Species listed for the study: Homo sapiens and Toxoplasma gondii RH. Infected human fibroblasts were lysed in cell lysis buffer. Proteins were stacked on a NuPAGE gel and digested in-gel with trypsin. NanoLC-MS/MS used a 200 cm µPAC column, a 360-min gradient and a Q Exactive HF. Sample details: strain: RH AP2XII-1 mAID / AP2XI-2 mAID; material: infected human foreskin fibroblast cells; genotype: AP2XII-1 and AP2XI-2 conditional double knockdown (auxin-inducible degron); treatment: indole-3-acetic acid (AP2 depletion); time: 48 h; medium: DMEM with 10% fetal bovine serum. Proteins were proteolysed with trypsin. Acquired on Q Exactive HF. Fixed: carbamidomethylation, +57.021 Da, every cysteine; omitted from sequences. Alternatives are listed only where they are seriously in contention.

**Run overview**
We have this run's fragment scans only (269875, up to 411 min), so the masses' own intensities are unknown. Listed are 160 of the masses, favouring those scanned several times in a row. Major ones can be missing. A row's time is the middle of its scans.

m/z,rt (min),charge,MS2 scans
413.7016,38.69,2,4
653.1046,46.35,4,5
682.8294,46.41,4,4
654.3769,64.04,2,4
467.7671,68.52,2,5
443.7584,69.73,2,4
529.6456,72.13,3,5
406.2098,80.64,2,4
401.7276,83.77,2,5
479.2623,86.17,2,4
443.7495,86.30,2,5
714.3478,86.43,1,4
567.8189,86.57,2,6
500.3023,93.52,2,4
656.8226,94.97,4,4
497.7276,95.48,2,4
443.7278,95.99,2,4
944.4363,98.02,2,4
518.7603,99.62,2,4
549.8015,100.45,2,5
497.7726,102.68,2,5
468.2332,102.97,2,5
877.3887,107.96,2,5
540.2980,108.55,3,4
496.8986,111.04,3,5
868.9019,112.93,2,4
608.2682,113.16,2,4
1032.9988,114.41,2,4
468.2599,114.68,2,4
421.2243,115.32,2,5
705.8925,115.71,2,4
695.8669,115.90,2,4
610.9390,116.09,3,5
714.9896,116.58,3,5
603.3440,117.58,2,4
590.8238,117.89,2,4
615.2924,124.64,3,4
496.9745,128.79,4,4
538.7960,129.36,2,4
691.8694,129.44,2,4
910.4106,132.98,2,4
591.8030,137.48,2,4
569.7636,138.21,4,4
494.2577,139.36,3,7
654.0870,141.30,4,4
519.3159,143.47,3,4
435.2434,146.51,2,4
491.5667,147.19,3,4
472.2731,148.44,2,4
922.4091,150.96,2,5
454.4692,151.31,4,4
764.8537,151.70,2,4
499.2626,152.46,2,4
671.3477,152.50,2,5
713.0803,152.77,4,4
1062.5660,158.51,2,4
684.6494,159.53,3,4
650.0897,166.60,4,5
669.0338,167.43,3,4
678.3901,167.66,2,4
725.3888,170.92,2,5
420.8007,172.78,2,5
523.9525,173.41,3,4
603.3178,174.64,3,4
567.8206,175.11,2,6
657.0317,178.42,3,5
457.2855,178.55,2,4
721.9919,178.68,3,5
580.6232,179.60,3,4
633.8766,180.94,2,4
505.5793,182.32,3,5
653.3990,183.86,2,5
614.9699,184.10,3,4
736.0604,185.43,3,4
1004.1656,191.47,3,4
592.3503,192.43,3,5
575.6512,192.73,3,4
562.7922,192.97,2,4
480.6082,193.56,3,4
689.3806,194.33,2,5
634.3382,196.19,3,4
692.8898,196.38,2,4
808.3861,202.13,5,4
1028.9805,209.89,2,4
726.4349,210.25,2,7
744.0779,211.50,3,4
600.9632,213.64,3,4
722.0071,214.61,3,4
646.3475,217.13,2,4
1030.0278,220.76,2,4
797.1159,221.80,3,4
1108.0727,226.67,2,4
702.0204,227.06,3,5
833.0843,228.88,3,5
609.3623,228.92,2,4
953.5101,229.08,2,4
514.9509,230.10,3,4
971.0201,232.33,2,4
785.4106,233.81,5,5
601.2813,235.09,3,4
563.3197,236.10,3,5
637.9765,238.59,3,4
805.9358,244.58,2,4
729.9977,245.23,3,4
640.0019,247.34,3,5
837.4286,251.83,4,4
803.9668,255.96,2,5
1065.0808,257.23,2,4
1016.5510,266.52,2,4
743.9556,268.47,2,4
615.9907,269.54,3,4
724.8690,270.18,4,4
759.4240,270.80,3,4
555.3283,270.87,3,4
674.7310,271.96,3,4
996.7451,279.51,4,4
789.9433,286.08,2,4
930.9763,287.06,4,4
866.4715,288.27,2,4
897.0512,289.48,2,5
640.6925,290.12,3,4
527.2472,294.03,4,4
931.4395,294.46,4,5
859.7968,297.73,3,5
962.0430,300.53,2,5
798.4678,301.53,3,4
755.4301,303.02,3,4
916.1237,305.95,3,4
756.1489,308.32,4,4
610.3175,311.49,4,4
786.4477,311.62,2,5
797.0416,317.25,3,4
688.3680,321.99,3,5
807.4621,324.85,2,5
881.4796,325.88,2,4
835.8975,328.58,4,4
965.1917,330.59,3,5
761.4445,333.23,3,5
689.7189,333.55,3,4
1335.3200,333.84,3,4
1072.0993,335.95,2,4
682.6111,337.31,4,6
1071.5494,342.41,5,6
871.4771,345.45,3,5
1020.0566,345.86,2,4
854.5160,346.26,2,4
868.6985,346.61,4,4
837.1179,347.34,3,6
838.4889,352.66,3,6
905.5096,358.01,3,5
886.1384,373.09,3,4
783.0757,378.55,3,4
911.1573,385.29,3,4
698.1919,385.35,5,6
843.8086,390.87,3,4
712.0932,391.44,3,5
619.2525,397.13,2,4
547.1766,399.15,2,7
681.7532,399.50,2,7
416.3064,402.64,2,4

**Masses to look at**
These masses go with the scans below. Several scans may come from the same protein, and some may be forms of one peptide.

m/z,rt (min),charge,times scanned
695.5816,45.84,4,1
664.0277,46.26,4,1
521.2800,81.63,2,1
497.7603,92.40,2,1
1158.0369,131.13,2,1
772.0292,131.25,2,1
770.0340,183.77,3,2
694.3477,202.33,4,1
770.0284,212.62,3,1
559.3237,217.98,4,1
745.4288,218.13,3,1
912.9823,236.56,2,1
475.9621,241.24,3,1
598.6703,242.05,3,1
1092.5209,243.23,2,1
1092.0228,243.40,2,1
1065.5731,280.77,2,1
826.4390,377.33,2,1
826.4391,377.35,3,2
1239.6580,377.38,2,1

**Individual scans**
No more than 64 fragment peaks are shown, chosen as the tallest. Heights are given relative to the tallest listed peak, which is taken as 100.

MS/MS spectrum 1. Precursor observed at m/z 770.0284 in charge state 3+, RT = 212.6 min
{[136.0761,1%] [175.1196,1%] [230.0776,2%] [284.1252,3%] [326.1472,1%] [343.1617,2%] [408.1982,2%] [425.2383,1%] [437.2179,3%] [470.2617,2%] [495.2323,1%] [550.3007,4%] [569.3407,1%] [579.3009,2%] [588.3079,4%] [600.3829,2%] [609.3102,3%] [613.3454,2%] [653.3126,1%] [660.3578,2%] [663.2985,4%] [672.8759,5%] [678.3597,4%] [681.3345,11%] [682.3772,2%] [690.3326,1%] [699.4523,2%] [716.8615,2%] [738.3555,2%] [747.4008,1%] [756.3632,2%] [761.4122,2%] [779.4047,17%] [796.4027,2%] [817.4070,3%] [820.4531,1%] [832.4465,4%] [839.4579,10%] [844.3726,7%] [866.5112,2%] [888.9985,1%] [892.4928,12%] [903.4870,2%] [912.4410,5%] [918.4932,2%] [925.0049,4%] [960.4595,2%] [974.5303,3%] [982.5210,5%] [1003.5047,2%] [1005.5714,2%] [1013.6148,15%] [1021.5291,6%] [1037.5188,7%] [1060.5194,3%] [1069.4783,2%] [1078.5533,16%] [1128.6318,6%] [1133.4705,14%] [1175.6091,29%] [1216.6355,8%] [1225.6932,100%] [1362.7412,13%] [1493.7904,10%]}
ID: AAHAGSWYSSDPGELTQLFDR
Posterior probability: 99%
Peak assignments: Imm-Y at 136.0761, y_1 at 175.1196, internal-PGE at 284.1252, b_5 at 408.1982, y_3 at 437.2179, b_6 at 495.2323, y_4 at 550.3007, y_10-H2O²⁺ at 579.3009, y_10²⁺ at 588.3079, b_7-H2O at 663.2985, y_5 at 678.3597, y_6 at 779.4047, b_8 at 844.3726, y_7 at 892.4928, y_8 at 1021.5291, y_9 at 1078.5533, b_11 at 1133.4705, y_10 at 1175.6091
Apparently also in the isolation window: NDLDAVALMHPDGSAVVVVLNR, charge 3, m/z 769.07; its peaks: b_2 at 230.0776, b_3 at 343.1617, y_5 at 600.3829, y_6 at 699.4523, y_10 at 1013.6148, y_12 at 1225.6932, y_14 at 1493.7904

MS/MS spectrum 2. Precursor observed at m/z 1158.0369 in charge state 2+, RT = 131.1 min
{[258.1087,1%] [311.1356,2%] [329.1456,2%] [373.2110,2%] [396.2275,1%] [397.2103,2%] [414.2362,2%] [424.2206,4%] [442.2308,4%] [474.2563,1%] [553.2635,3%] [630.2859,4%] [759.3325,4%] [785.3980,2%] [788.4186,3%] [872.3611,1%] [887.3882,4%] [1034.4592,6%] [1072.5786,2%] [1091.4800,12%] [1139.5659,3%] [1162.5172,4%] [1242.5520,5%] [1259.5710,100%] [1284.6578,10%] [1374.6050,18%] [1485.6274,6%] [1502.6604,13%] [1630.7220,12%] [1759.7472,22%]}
ID: EGAALIEQQDPAGFQEYYER isolated at M+1
Posterior probability: 99%
Peak assignments: b_3 at 258.1087, b_4-H2O at 311.1356, b_4 at 329.1456, a_5 at 414.2362, b_5-H2O at 424.2206, b_5 at 442.2308, y_4 at 630.2859, y_5 at 759.3325, y_6 at 887.3882, y_7 at 1034.4592, y_8 at 1091.4800, y_9 at 1162.5172, y_10-NH3 at 1242.5520, y_10 at 1259.5710, y_11 at 1374.6050, y_12-NH3 at 1485.6274, y_12 at 1502.6604, y_13 at 1630.7220, y_14 at 1759.7472

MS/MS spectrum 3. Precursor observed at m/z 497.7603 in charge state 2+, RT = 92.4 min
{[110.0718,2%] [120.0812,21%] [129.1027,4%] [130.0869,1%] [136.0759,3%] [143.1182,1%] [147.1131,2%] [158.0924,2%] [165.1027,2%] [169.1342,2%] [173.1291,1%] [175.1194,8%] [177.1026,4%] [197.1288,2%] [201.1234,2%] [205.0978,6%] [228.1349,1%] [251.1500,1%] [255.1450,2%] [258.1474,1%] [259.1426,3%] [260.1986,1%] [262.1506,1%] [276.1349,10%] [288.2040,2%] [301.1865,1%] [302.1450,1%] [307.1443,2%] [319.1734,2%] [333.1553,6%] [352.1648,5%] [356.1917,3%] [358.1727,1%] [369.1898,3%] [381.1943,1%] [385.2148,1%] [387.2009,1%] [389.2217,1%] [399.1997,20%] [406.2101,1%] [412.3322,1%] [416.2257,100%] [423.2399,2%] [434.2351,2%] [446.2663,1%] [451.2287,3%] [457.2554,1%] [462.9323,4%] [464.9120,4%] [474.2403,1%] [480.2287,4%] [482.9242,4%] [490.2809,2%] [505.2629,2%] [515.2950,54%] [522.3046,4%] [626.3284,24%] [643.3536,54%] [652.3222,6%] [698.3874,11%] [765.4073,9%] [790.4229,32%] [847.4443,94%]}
ID: FGFQVPGSR
Posterior probability: 99%
Peak assignments: Imm-F at 120.0812, y_1-NH3 at 158.0924, internal-VP-CO at 169.1342, y_1 at 175.1194, a_2 at 177.1026, internal-VP at 197.1288, b_2 at 205.0978, internal-QV at 228.1349, y_2 at 262.1506, internal-FQ at 276.1349, y_3-NH3 at 302.1450, y_3 at 319.1734, internal-GFQ at 333.1553, b_3 at 352.1648, y_7-NH3²⁺ at 387.2009, y_4-NH3 at 399.1997, y_4 at 416.2257, b_4 at 480.2287, y_5 at 515.2950, y_6-NH3 at 626.3284, y_6 at 643.3536, y_7 at 790.4229, y_8 at 847.4443

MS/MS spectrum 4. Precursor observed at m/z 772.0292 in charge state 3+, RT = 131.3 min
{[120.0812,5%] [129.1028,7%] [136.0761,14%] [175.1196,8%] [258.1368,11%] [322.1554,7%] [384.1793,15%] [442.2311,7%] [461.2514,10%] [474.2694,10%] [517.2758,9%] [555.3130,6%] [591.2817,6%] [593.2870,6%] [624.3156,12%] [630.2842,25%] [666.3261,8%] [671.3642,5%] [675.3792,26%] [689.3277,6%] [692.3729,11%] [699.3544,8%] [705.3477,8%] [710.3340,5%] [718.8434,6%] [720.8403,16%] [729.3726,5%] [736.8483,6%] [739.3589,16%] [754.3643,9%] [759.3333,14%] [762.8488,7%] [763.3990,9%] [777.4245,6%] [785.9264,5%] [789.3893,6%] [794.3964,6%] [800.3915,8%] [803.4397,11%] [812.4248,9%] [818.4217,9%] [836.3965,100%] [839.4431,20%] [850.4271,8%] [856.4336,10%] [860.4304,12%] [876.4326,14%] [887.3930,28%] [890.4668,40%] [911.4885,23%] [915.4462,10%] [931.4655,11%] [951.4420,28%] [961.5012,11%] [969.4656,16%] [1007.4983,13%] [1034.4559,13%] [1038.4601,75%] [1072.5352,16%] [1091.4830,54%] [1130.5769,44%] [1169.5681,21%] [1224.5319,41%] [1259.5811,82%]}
ID: EGAALIEQQDPAGFQEYYER
Posterior probability: 99%
Peak assignments: Imm-F at 120.0812, Imm-Y at 136.0761, y_1 at 175.1196, b_5 at 442.2311, b_6 at 555.3130, y_4 at 630.2842, y_5 at 759.3333, b_8-H2O at 794.3964, b_8 at 812.4248, y_6 at 887.3930, y_7 at 1034.4559, b_10-NH3 at 1038.4601, y_8 at 1091.4830, y_10 at 1259.5811

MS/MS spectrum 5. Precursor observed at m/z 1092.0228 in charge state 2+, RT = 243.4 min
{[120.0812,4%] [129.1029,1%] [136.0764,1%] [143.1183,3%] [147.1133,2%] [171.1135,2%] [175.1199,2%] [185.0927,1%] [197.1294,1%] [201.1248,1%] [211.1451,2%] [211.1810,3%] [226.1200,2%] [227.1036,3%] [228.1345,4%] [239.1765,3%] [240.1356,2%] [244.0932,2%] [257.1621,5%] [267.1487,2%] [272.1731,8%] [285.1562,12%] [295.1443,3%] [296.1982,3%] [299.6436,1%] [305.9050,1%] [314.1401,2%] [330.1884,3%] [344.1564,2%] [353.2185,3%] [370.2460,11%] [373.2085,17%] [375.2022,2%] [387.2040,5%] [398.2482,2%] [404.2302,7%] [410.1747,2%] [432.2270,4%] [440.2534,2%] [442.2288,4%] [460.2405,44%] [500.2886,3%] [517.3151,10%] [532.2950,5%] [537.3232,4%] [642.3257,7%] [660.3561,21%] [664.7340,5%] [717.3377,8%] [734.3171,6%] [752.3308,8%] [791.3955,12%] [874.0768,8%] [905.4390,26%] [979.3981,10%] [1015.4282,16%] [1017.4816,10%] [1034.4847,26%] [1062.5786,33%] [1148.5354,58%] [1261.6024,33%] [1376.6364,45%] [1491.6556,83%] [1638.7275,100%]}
ID: GIGGIFFDDLNENMTVSPEK
Posterior probability: 99%
Peak assignments: Imm-F at 120.0812, y_1-H2O at 129.1029, a_2 at 143.1183, y_1 at 147.1133, b_2 at 171.1135, internal-SP at 185.0927, internal-TV at 201.1248, internal-PE at 227.1036, b_3 at 228.1345, internal-NE at 244.0932, a_4 at 257.1621, b_4-H2O at 267.1487, b_4 at 285.1562, internal-FF at 295.1443, y_3 at 373.2085, internal-GGIF at 375.2022, internal-FFD at 410.1747, y_4-H2O at 442.2288, y_4 at 460.2405, y_6 at 660.3561, y_7 at 791.3955, y_8 at 905.4390, y_9 at 1034.4847, y_10 at 1148.5354, y_11 at 1261.6024, y_12 at 1376.6364, y_13 at 1491.6556, y_14 at 1638.7275

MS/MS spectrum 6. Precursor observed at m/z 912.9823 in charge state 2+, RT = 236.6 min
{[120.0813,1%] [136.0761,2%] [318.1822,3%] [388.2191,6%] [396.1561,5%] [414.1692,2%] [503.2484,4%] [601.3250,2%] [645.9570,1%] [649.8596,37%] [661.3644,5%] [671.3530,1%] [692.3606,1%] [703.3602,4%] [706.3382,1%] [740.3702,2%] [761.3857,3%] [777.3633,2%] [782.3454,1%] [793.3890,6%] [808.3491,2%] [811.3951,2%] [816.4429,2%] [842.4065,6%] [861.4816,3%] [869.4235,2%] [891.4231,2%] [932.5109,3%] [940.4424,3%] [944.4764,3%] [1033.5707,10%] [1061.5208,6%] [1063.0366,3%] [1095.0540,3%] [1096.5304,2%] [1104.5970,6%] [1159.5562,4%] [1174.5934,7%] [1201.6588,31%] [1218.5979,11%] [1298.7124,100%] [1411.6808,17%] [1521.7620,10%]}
ID: YSYLPPATASLPIFER
Posterior probability: 99%
Peak assignments: Imm-F at 120.0813, Imm-Y at 136.0761, b_3-H2O at 396.1561, b_3 at 414.1692, y_11²⁺ at 601.3250, y_12²⁺ at 649.8596, y_5 at 661.3644, y_7 at 861.4816, y_8 at 932.5109, y_9 at 1033.5707, y_10 at 1104.5970, y_11 at 1201.6588, y_12 at 1298.7124
Apparently also in the isolation window: FGIVEGLMTTVHAM(ox)TANQLTVDGPSK, charge 3, m/z 911.79; its peaks: b_3 at 318.1822, y_4 at 388.2191, y_5 at 503.2484, y_7 at 703.3602, y_8 at 816.4429

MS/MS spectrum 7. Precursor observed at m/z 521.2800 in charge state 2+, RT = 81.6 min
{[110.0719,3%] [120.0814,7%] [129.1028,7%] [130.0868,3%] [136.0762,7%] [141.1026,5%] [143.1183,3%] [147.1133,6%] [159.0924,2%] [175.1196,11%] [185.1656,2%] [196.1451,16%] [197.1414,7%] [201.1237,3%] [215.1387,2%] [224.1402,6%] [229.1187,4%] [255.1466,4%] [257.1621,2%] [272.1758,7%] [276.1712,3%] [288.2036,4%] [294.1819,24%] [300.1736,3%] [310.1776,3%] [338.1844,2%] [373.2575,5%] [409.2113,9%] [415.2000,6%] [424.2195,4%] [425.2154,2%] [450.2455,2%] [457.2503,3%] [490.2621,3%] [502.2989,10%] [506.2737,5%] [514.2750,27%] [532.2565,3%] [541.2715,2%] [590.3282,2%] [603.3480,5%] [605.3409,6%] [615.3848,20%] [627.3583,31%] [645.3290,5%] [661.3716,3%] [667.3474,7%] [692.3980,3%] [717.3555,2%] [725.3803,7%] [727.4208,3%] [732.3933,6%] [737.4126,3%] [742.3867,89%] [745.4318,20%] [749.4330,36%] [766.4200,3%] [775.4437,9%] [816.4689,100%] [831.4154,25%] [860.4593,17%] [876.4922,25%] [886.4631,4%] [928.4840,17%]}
ID: LWDIGGQPR
Posterior probability: 50%
Not ruled out: IWDIGGQPR [50%]
Leucine and isoleucine cannot be told apart here.
Peak assignments (best match): Imm-W at 159.0924, y_1 at 175.1196, y_2-NH3 at 255.1466, y_2 at 272.1758, b_2 at 300.1736, b_3 at 415.2000, y_4 at 457.2503, y_5 at 514.2750, y_6 at 627.3583, y_7 at 742.3867

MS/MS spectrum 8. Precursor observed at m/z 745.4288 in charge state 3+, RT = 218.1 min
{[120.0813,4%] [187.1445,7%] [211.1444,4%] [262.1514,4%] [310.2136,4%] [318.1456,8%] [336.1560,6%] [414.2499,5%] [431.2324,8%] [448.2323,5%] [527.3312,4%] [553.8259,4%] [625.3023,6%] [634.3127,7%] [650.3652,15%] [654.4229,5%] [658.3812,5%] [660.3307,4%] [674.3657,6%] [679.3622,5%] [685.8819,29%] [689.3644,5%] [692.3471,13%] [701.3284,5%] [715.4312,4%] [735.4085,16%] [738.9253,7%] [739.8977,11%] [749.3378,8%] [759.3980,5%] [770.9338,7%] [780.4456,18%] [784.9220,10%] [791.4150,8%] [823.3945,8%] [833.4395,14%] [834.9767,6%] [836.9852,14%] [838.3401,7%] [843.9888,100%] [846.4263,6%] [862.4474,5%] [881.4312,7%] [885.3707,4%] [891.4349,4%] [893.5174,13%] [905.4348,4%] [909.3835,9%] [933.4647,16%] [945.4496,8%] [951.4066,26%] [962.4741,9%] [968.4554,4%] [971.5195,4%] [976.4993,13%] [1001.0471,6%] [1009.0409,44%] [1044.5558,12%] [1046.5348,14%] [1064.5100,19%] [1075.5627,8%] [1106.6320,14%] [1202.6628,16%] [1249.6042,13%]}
ID: SFTLVPIVVGDLRPSGHAAVAK
Posterior probability: 60%
Peak assignments: Imm-F at 120.0813, internal-LVP at 310.2136, b_3-H2O at 318.1456, b_3 at 336.1560, b_4-H2O at 431.2324, y_11²⁺ at 553.8259, y_15²⁺ at 738.9253, y_17-H2O²⁺ at 834.9767, y_17²⁺ at 843.9888, y_18²⁺ at 893.5174, y_11 at 1106.6320

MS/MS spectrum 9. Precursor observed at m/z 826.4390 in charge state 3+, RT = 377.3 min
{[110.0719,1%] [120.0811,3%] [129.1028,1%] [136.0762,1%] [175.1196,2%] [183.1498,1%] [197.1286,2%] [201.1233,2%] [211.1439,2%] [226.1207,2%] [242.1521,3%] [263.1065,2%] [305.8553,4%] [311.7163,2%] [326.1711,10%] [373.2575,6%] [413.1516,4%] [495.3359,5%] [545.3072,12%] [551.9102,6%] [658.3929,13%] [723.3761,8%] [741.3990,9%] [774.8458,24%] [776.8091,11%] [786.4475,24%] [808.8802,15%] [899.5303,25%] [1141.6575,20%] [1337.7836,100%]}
ID: SAAEYFDEIIPVELLQLGDVVR isolated at M+1
Posterior probability: 90%
Peak assignments: Imm-F at 120.0811, Imm-Y at 136.0762, y_1 at 175.1196, internal-IP-CO at 183.1498, internal-PV at 197.1286, internal-IP at 211.1439, internal-LQ at 242.1521, internal-PVE at 326.1711, y_3 at 373.2575, y_5 at 545.3072, y_6 at 658.3929, y_7 at 786.4475, y_8 at 899.5303, y_10 at 1141.6575, y_12 at 1337.7836

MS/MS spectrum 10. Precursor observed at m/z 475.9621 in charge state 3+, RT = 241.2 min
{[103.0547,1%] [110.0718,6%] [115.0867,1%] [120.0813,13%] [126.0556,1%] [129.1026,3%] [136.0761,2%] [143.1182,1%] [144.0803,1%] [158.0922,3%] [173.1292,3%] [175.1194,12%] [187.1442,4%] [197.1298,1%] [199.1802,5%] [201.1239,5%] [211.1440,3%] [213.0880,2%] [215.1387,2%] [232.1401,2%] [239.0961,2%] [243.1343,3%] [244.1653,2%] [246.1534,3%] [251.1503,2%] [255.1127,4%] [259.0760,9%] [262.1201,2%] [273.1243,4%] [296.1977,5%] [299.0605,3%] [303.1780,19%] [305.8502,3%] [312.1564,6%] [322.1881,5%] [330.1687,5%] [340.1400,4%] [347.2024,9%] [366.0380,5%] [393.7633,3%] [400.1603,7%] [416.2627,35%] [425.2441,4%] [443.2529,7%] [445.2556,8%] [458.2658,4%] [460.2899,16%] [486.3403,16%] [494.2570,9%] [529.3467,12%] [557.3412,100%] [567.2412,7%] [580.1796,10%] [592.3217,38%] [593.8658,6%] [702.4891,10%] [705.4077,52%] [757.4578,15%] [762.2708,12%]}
ID: IESILISLPLTAR
Posterior probability: 99%
Peak assignments: y_1-NH3 at 158.0922, y_1 at 175.1194, a_2 at 215.1387, b_2 at 243.1343, y_2 at 246.1534, b_3-H2O at 312.1564, b_3 at 330.1687, y_3 at 347.2024, b_4-H2O at 425.2441, b_4 at 443.2529, y_4 at 460.2899, y_5 at 557.3412, y_7 at 757.4578

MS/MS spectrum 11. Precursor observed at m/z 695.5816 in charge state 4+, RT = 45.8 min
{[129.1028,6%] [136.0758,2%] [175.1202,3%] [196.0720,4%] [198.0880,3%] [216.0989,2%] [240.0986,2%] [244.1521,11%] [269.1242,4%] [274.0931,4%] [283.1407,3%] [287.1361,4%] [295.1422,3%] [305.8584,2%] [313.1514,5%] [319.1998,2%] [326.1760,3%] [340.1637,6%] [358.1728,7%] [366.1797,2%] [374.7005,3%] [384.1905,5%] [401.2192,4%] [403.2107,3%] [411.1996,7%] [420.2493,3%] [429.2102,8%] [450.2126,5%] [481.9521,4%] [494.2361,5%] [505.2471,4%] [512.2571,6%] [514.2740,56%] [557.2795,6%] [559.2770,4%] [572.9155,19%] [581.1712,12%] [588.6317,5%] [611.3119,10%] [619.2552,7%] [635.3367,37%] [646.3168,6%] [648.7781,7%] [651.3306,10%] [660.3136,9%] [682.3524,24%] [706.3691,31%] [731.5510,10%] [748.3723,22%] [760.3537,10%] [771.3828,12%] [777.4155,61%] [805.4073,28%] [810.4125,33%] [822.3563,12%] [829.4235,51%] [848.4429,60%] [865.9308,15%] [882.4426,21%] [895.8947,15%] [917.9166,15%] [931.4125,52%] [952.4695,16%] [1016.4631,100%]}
ID: REEAATTEETERDQSGALGPHPNQR
Posterior probability: 90%
Peak assignments: y_1 at 175.1202, b_2-NH3 at 269.1242, y_5²⁺ at 326.1760, internal-PNQ at 340.1637, y_6-NH3²⁺ at 366.1797, y_6²⁺ at 374.7005, y_7²⁺ at 403.2107, y_4 at 514.2740, y_5 at 651.3306, y_6 at 748.3723, y_7 at 805.4073, b_16²⁺ at 895.8947, b_17²⁺ at 931.4125, b_19²⁺ at 1016.4631
Apparently also in the isolation window: AGSAAAPAKENAAQAAAGSATATK, charge 3, m/z 696.02; its peaks: b_3 at 216.0989, b_4 at 287.1361, y_3 at 319.1998, b_5 at 358.1728, y_4 at 420.2493, b_6 at 429.2102, y_7 at 635.3367, y_8 at 706.3691, y_9 at 777.4155, y_10 at 848.4429

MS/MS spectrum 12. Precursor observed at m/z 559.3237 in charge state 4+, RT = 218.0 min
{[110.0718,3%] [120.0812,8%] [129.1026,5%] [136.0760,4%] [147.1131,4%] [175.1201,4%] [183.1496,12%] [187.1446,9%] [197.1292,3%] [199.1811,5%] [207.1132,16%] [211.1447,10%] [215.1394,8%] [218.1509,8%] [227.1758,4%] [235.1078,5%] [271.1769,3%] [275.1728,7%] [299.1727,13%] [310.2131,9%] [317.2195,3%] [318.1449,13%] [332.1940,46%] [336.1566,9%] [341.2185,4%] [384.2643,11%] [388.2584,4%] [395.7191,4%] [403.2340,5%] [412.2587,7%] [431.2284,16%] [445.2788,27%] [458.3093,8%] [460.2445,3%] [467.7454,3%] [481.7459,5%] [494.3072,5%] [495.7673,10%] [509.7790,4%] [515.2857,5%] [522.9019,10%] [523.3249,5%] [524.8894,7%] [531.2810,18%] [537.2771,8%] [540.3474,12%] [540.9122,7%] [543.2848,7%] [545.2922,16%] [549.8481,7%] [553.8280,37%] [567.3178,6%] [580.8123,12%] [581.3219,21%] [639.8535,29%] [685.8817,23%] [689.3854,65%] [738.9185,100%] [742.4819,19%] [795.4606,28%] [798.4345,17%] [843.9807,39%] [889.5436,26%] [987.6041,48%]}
ID: SFTLVPIVVGDLRPSGHAAVAK
Posterior probability: 99%
Peak assignments: Imm-H at 110.0718, Imm-F at 120.0812, y_1-H2O at 129.1026, y_1 at 147.1131, internal-PI-CO at 183.1496, internal-TL-CO at 187.1446, internal-VP at 197.1292, a_2 at 207.1132, internal-PI at 211.1447, internal-TL at 215.1394, y_2 at 218.1509, b_2 at 235.1078, internal-LVP at 310.2131, y_3 at 317.2195, b_3-H2O at 318.1449, b_3 at 336.1566, y_4 at 388.2584, b_4-H2O at 431.2284, y_11²⁺ at 553.8280, y_13²⁺ at 639.8535, y_14²⁺ at 689.3854, y_15²⁺ at 738.9185, y_16²⁺ at 795.4606, y_17²⁺ at 843.9807

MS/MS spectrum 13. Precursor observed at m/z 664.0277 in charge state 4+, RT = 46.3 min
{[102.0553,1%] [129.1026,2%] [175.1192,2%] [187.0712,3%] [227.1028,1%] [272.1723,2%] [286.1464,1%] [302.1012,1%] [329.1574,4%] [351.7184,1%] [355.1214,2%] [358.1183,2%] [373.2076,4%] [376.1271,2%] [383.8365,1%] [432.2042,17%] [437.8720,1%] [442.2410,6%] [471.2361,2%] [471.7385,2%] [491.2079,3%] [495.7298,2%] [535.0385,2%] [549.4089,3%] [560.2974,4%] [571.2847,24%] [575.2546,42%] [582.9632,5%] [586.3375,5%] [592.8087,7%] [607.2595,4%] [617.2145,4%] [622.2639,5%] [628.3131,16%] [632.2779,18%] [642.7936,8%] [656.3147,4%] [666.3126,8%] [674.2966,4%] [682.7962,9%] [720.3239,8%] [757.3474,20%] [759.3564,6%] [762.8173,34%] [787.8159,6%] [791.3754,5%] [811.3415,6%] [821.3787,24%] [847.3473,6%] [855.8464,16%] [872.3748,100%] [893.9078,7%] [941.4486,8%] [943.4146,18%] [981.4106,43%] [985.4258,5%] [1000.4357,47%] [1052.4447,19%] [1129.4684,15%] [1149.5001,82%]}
ID: RGDIEGEDAGECTNPACTCKPCR
Posterior probability: 99%
Peak assignments: Imm-E at 102.0553, y_1 at 175.1192, internal-EG at 187.0712, b_5²⁺ at 286.1464, internal-GED at 302.1012, b_3 at 329.1574, internal-CTN-H2O at 358.1183, internal-CTN at 376.1271, y_9³⁺ at 383.8365, y_3 at 432.2042, b_4 at 442.2410, y_7²⁺ at 491.2079, y_4 at 560.2974, b_5 at 571.2847, y_9²⁺ at 575.2546, b_6 at 628.3131, y_10²⁺ at 632.2779, y_11²⁺ at 682.7962, y_5 at 720.3239, b_7 at 757.3474, y_12²⁺ at 762.8173, y_6 at 821.3787, y_14²⁺ at 855.8464, b_8 at 872.3748, b_9 at 943.4146, y_7 at 981.4106, b_10 at 1000.4357, y_8 at 1052.4447, b_11 at 1129.4684, y_9 at 1149.5001

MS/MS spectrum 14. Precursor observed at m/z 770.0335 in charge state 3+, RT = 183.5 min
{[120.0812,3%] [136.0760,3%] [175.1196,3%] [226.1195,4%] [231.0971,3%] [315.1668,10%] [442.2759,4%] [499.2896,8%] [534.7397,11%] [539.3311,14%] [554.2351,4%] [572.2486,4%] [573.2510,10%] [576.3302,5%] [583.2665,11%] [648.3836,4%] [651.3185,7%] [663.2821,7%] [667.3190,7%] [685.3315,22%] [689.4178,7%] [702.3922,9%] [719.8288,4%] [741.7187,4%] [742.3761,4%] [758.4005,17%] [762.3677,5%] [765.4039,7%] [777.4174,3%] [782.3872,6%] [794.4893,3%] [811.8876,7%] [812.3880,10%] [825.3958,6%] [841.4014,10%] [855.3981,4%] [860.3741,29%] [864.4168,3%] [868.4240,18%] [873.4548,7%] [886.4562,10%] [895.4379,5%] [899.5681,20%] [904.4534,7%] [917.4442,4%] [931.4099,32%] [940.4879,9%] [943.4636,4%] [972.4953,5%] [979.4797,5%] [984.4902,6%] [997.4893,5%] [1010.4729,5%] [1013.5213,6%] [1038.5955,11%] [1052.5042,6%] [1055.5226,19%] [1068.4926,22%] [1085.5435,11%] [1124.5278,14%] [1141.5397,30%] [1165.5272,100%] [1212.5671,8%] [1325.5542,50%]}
ID: TEENVIALICPHAGYAYCAR
Posterior probability: 99%
Peak assignments: Imm-Y at 136.0760, y_1 at 175.1196, b_2 at 231.0971, y_9²⁺ at 534.7397, b_5 at 573.2510, y_10²⁺ at 583.2665, y_11²⁺ at 663.2821, y_12²⁺ at 719.8288, y_14²⁺ at 811.8876, y_14²⁺ 13C at 812.3880, y_7 at 860.3741, y_15²⁺ at 868.4240, y_8 at 931.4099, y_10 at 1165.5272, y_11 at 1325.5542

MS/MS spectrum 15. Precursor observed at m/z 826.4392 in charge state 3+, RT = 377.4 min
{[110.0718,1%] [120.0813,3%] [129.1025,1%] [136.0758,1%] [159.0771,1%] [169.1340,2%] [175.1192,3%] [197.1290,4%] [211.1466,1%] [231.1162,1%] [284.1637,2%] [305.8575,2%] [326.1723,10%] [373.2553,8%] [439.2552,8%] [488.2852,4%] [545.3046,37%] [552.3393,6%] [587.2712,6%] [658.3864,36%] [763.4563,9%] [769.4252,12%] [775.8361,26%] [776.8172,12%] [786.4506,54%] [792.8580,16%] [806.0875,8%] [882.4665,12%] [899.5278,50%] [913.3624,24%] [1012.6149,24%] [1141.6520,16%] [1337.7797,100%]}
ID: SAAEYFDEIIPVELLQLGDVVR isolated at M+1
Posterior probability: 99%
Peak assignments: Imm-F at 120.0813, Imm-Y at 136.0758, b_2 at 159.0771, internal-PV-CO at 169.1340, y_1 at 175.1192, internal-PV at 197.1290, internal-PVE at 326.1723, y_3 at 373.2553, internal-IPVE at 439.2552, y_4 at 488.2852, y_5 at 545.3046, internal-PVELL at 552.3393, y_6 at 658.3864, y_7-NH3 at 769.4252, y_7 at 786.4506, y_8 at 899.5278, b_8 at 913.3624, y_9 at 1012.6149, y_10 at 1141.6520, y_12 at 1337.7797

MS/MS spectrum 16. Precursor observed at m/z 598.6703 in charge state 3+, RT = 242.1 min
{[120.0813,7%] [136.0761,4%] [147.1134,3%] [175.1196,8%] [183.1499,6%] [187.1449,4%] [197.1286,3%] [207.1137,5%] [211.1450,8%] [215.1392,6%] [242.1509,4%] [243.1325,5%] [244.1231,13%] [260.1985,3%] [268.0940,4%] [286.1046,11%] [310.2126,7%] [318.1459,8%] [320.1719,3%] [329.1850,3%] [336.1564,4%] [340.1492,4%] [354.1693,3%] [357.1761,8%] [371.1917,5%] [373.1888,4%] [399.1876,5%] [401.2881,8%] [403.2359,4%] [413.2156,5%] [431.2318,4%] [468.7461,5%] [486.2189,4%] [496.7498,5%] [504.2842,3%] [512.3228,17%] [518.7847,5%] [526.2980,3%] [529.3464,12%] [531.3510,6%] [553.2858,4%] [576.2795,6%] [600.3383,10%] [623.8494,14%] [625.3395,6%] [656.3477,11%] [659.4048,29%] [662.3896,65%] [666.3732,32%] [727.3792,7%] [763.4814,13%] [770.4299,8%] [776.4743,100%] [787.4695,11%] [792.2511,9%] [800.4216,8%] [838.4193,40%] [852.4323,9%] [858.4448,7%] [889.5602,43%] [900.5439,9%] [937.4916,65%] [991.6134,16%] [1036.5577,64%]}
Against scan 12, the neutral mass is about 440.28 Da lighter. Shared peaks include that scan's b_3. Moved by the same mass, divided by the ion's charge: that scan's y_15²⁺ to 518.7847 (y_10²⁺ here), y_17²⁺ to 623.8494 (y_12²⁺ here).
ID: SFTLVPIVVGDLRPSGH
Posterior probability: 90%
Peak assignments: Imm-F at 120.0813, a_2 at 207.1137, internal-LVP at 310.2126, b_3-H2O at 318.1459, b_3 at 336.1564, internal-VVGD at 371.1917, b_4-H2O at 431.2318, y_10²⁺ at 518.7847, y_5 at 553.2858, y_12²⁺ at 623.8494, y_6 at 666.3732, y_8 at 838.4193, y_9 at 937.4916, y_10 at 1036.5577

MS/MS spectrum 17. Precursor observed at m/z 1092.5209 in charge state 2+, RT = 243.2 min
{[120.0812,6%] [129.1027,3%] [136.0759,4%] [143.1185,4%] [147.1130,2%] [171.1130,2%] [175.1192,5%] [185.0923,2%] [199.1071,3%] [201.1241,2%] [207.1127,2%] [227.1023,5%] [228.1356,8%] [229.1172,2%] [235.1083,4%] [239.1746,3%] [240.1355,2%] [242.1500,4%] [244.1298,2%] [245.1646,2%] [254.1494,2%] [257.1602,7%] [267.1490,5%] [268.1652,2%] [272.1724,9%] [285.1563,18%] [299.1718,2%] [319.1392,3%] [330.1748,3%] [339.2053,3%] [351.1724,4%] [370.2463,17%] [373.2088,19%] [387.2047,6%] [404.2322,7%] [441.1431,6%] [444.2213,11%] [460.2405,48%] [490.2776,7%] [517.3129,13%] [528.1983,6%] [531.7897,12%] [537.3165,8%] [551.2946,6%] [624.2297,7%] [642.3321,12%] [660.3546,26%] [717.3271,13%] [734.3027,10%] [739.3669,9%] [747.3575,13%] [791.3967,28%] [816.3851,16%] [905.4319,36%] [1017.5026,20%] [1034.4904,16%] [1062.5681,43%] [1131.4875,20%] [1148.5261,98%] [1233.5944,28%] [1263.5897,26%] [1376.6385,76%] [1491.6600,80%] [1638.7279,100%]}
ID: GIGGIFFDDLNENMTVSPEK isolated at M+1
Posterior probability: 99%
Peak assignments: Imm-F at 120.0812, y_1-H2O at 129.1027, a_2 at 143.1185, y_1 at 147.1130, b_2 at 171.1130, internal-SP at 185.0923, internal-PE-CO at 199.1071, internal-TV at 201.1241, internal-PE at 227.1023, b_3 at 228.1356, internal-DL at 229.1172, a_4 at 257.1602, b_4-H2O at 267.1490, b_4 at 285.1563, y_3 at 373.2088, y_4 at 460.2405, y_6 at 660.3546, y_7 at 791.3967, b_10-H2O at 1017.5026, y_9 at 1034.4904, y_10 at 1148.5261, y_12 at 1376.6385, y_13 at 1491.6600, y_14 at 1638.7279

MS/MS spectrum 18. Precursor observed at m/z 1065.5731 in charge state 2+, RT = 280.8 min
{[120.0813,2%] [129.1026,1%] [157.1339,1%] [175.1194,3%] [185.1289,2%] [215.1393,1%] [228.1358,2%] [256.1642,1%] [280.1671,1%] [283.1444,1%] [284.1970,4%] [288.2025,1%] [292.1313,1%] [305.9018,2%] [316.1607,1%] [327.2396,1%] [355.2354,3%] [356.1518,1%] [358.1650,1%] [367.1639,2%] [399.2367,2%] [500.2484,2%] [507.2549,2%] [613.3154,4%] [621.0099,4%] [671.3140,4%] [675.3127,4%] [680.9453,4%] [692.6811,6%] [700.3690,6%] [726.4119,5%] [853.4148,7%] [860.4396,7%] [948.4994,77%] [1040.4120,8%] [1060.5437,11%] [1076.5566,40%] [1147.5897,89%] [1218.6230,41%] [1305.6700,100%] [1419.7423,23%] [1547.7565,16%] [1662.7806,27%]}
ID: ALVALDELSAAQPEFAMVVR
Posterior probability: 90%
Peak assignments: Imm-F at 120.0813, a_2 at 157.1339, y_1 at 175.1194, b_2 at 185.1289, b_3 at 284.1970, a_4 at 327.2396, b_4 at 355.2354, y_8 at 948.4994, y_9 at 1076.5566, y_10 at 1147.5897, y_11 at 1218.6230, y_12 at 1305.6700

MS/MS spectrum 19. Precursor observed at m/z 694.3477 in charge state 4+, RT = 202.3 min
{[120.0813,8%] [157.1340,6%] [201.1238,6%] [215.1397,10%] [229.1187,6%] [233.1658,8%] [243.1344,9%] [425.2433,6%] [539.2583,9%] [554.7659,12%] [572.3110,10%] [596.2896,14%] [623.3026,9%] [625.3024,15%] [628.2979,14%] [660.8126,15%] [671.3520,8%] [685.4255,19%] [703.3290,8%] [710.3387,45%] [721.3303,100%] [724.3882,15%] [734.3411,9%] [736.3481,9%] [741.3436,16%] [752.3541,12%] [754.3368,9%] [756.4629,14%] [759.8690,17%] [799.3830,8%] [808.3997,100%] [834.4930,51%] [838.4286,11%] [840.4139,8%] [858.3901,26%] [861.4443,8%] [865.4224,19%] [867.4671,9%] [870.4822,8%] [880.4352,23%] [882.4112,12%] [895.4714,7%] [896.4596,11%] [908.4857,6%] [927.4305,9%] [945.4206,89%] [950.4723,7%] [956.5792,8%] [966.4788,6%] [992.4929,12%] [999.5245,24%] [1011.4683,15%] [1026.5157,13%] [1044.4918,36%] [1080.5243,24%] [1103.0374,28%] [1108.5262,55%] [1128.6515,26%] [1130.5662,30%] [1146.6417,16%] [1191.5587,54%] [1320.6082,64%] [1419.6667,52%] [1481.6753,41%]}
ID: LDLDIPVQHYVPEFPEKEYEGEK
Posterior probability: 90%
Peak assignments: Imm-F at 120.0813, a_2 at 201.1238, b_2 at 229.1187, y_9²⁺ at 554.7659, y_10²⁺ at 628.2979, y_17³⁺ at 703.3290, y_12²⁺ at 741.3436, y_6 at 754.3368, y_7 at 882.4112, y_8 at 1011.4683, y_18²⁺ at 1103.0374, y_9 at 1108.5262, y_12 at 1481.6753

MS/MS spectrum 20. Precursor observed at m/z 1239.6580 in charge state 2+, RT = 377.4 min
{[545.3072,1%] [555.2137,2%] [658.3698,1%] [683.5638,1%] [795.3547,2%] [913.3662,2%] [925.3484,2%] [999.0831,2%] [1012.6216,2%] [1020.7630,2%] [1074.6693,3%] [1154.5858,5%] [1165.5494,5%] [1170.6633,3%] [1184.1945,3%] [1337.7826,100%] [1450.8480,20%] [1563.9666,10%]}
ID: SAAEYFDEIIPVELLQLGDVVR isolated at M+2
Posterior probability: 60%
Peak assignments: y_5 at 545.3072, internal-EYFD at 555.2137, b_8 at 913.3662, y_9 at 1012.6216, y_12 at 1337.7826, y_13 at 1450.8480, y_14 at 1563.9666

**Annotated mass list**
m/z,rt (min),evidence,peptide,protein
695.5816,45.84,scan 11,REEAATTEETERDQSGALGPHPNQR,Heavy metal translocating P-type ATPase subfamily protein (A0A7J6K947)
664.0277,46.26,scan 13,RGDIEGEDAGECTNPACTCKPCR,Heavy metal translocating P-type ATPase subfamily protein (A0A7J6K947)
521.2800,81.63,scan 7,LWDIGGQPR (I or L uncertain),ARL8B (or a close relative)
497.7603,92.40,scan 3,FGFQVPGSR,coproporphyrinogen oxidase (V5B2D2)
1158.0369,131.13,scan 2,EGAALIEQQDPAGFQEYYER isolated at M+1,Memo family protein (B9PN06)
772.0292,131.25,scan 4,EGAALIEQQDPAGFQEYYER,Memo family protein (B9PN06)
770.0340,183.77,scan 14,TEENVIALICPHAGYAYCAR,Memo family protein (B9PN06)
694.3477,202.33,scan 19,LDLDIPVQHYVPEFPEKEYEGEK,LACTB
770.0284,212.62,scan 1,AAHAGSWYSSDPGELTQLFDR,Memo family protein (B9PN06)
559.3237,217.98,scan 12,SFTLVPIVVGDLRPSGHAAVAK,Memo family protein (B9PN06)
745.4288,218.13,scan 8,SFTLVPIVVGDLRPSGHAAVAK (uncertain),"Memo family protein (B9PN06), if the peptide is right"
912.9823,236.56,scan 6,YSYLPPATASLPIFER,Memo family protein (B9PN06)
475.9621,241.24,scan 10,IESILISLPLTAR,coproporphyrinogen oxidase (V5B2D2)
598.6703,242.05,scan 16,SFTLVPIVVGDLRPSGH,Memo family protein (B9PN06)
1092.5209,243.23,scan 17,GIGGIFFDDLNENMTVSPEK isolated at M+1,coproporphyrinogen oxidase (V5B2D2)
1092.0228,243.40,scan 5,GIGGIFFDDLNENMTVSPEK,coproporphyrinogen oxidase (V5B2D2)
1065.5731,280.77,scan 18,ALVALDELSAAQPEFAMVVR,Heavy metal translocating P-type ATPase subfamily protein (A0A7J6K947)
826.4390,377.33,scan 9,SAAEYFDEIIPVELLQLGDVVR isolated at M+1,Heavy metal translocating P-type ATPase subfamily protein (A0A7J6K947)
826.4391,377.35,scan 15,SAAEYFDEIIPVELLQLGDVVR isolated at M+1,Heavy metal translocating P-type ATPase subfamily protein (A0A7J6K947)
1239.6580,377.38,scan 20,SAAEYFDEIIPVELLQLGDVVR isolated at M+2 (uncertain),"Heavy metal translocating P-type ATPase subfamily protein (A0A7J6K947), if the peptide is right"

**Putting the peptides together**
- Scans 1, 2, 4, 6, 12, 14 and 16: 6 peptides of Memo family protein (BN1205_068640, B9PN06, Toxoplasma gondii). These scans cover residues 6-26, 34-53, 146-167, 195-210 and 217-236 of its 302 residues. Scan 8 may belong here too.
- Scans 3, 5, 10 and 17: 3 peptides of coproporphyrinogen oxidase (BN1205_053540, V5B2D2, Toxoplasma gondii). These scans cover residues 220-239 and 295-316 of its 364 residues.
- Scans 9, 11, 13, 15 and 18: 4 peptides of Heavy metal translocating P-type ATPase subfamily protein (TGRH88_037500, A0A7J6K947, Toxoplasma gondii). These scans cover residues 898-917, 954-978, 1015-1036 and 1588-1610 of its 1965 residues. Scan 20 may belong here too.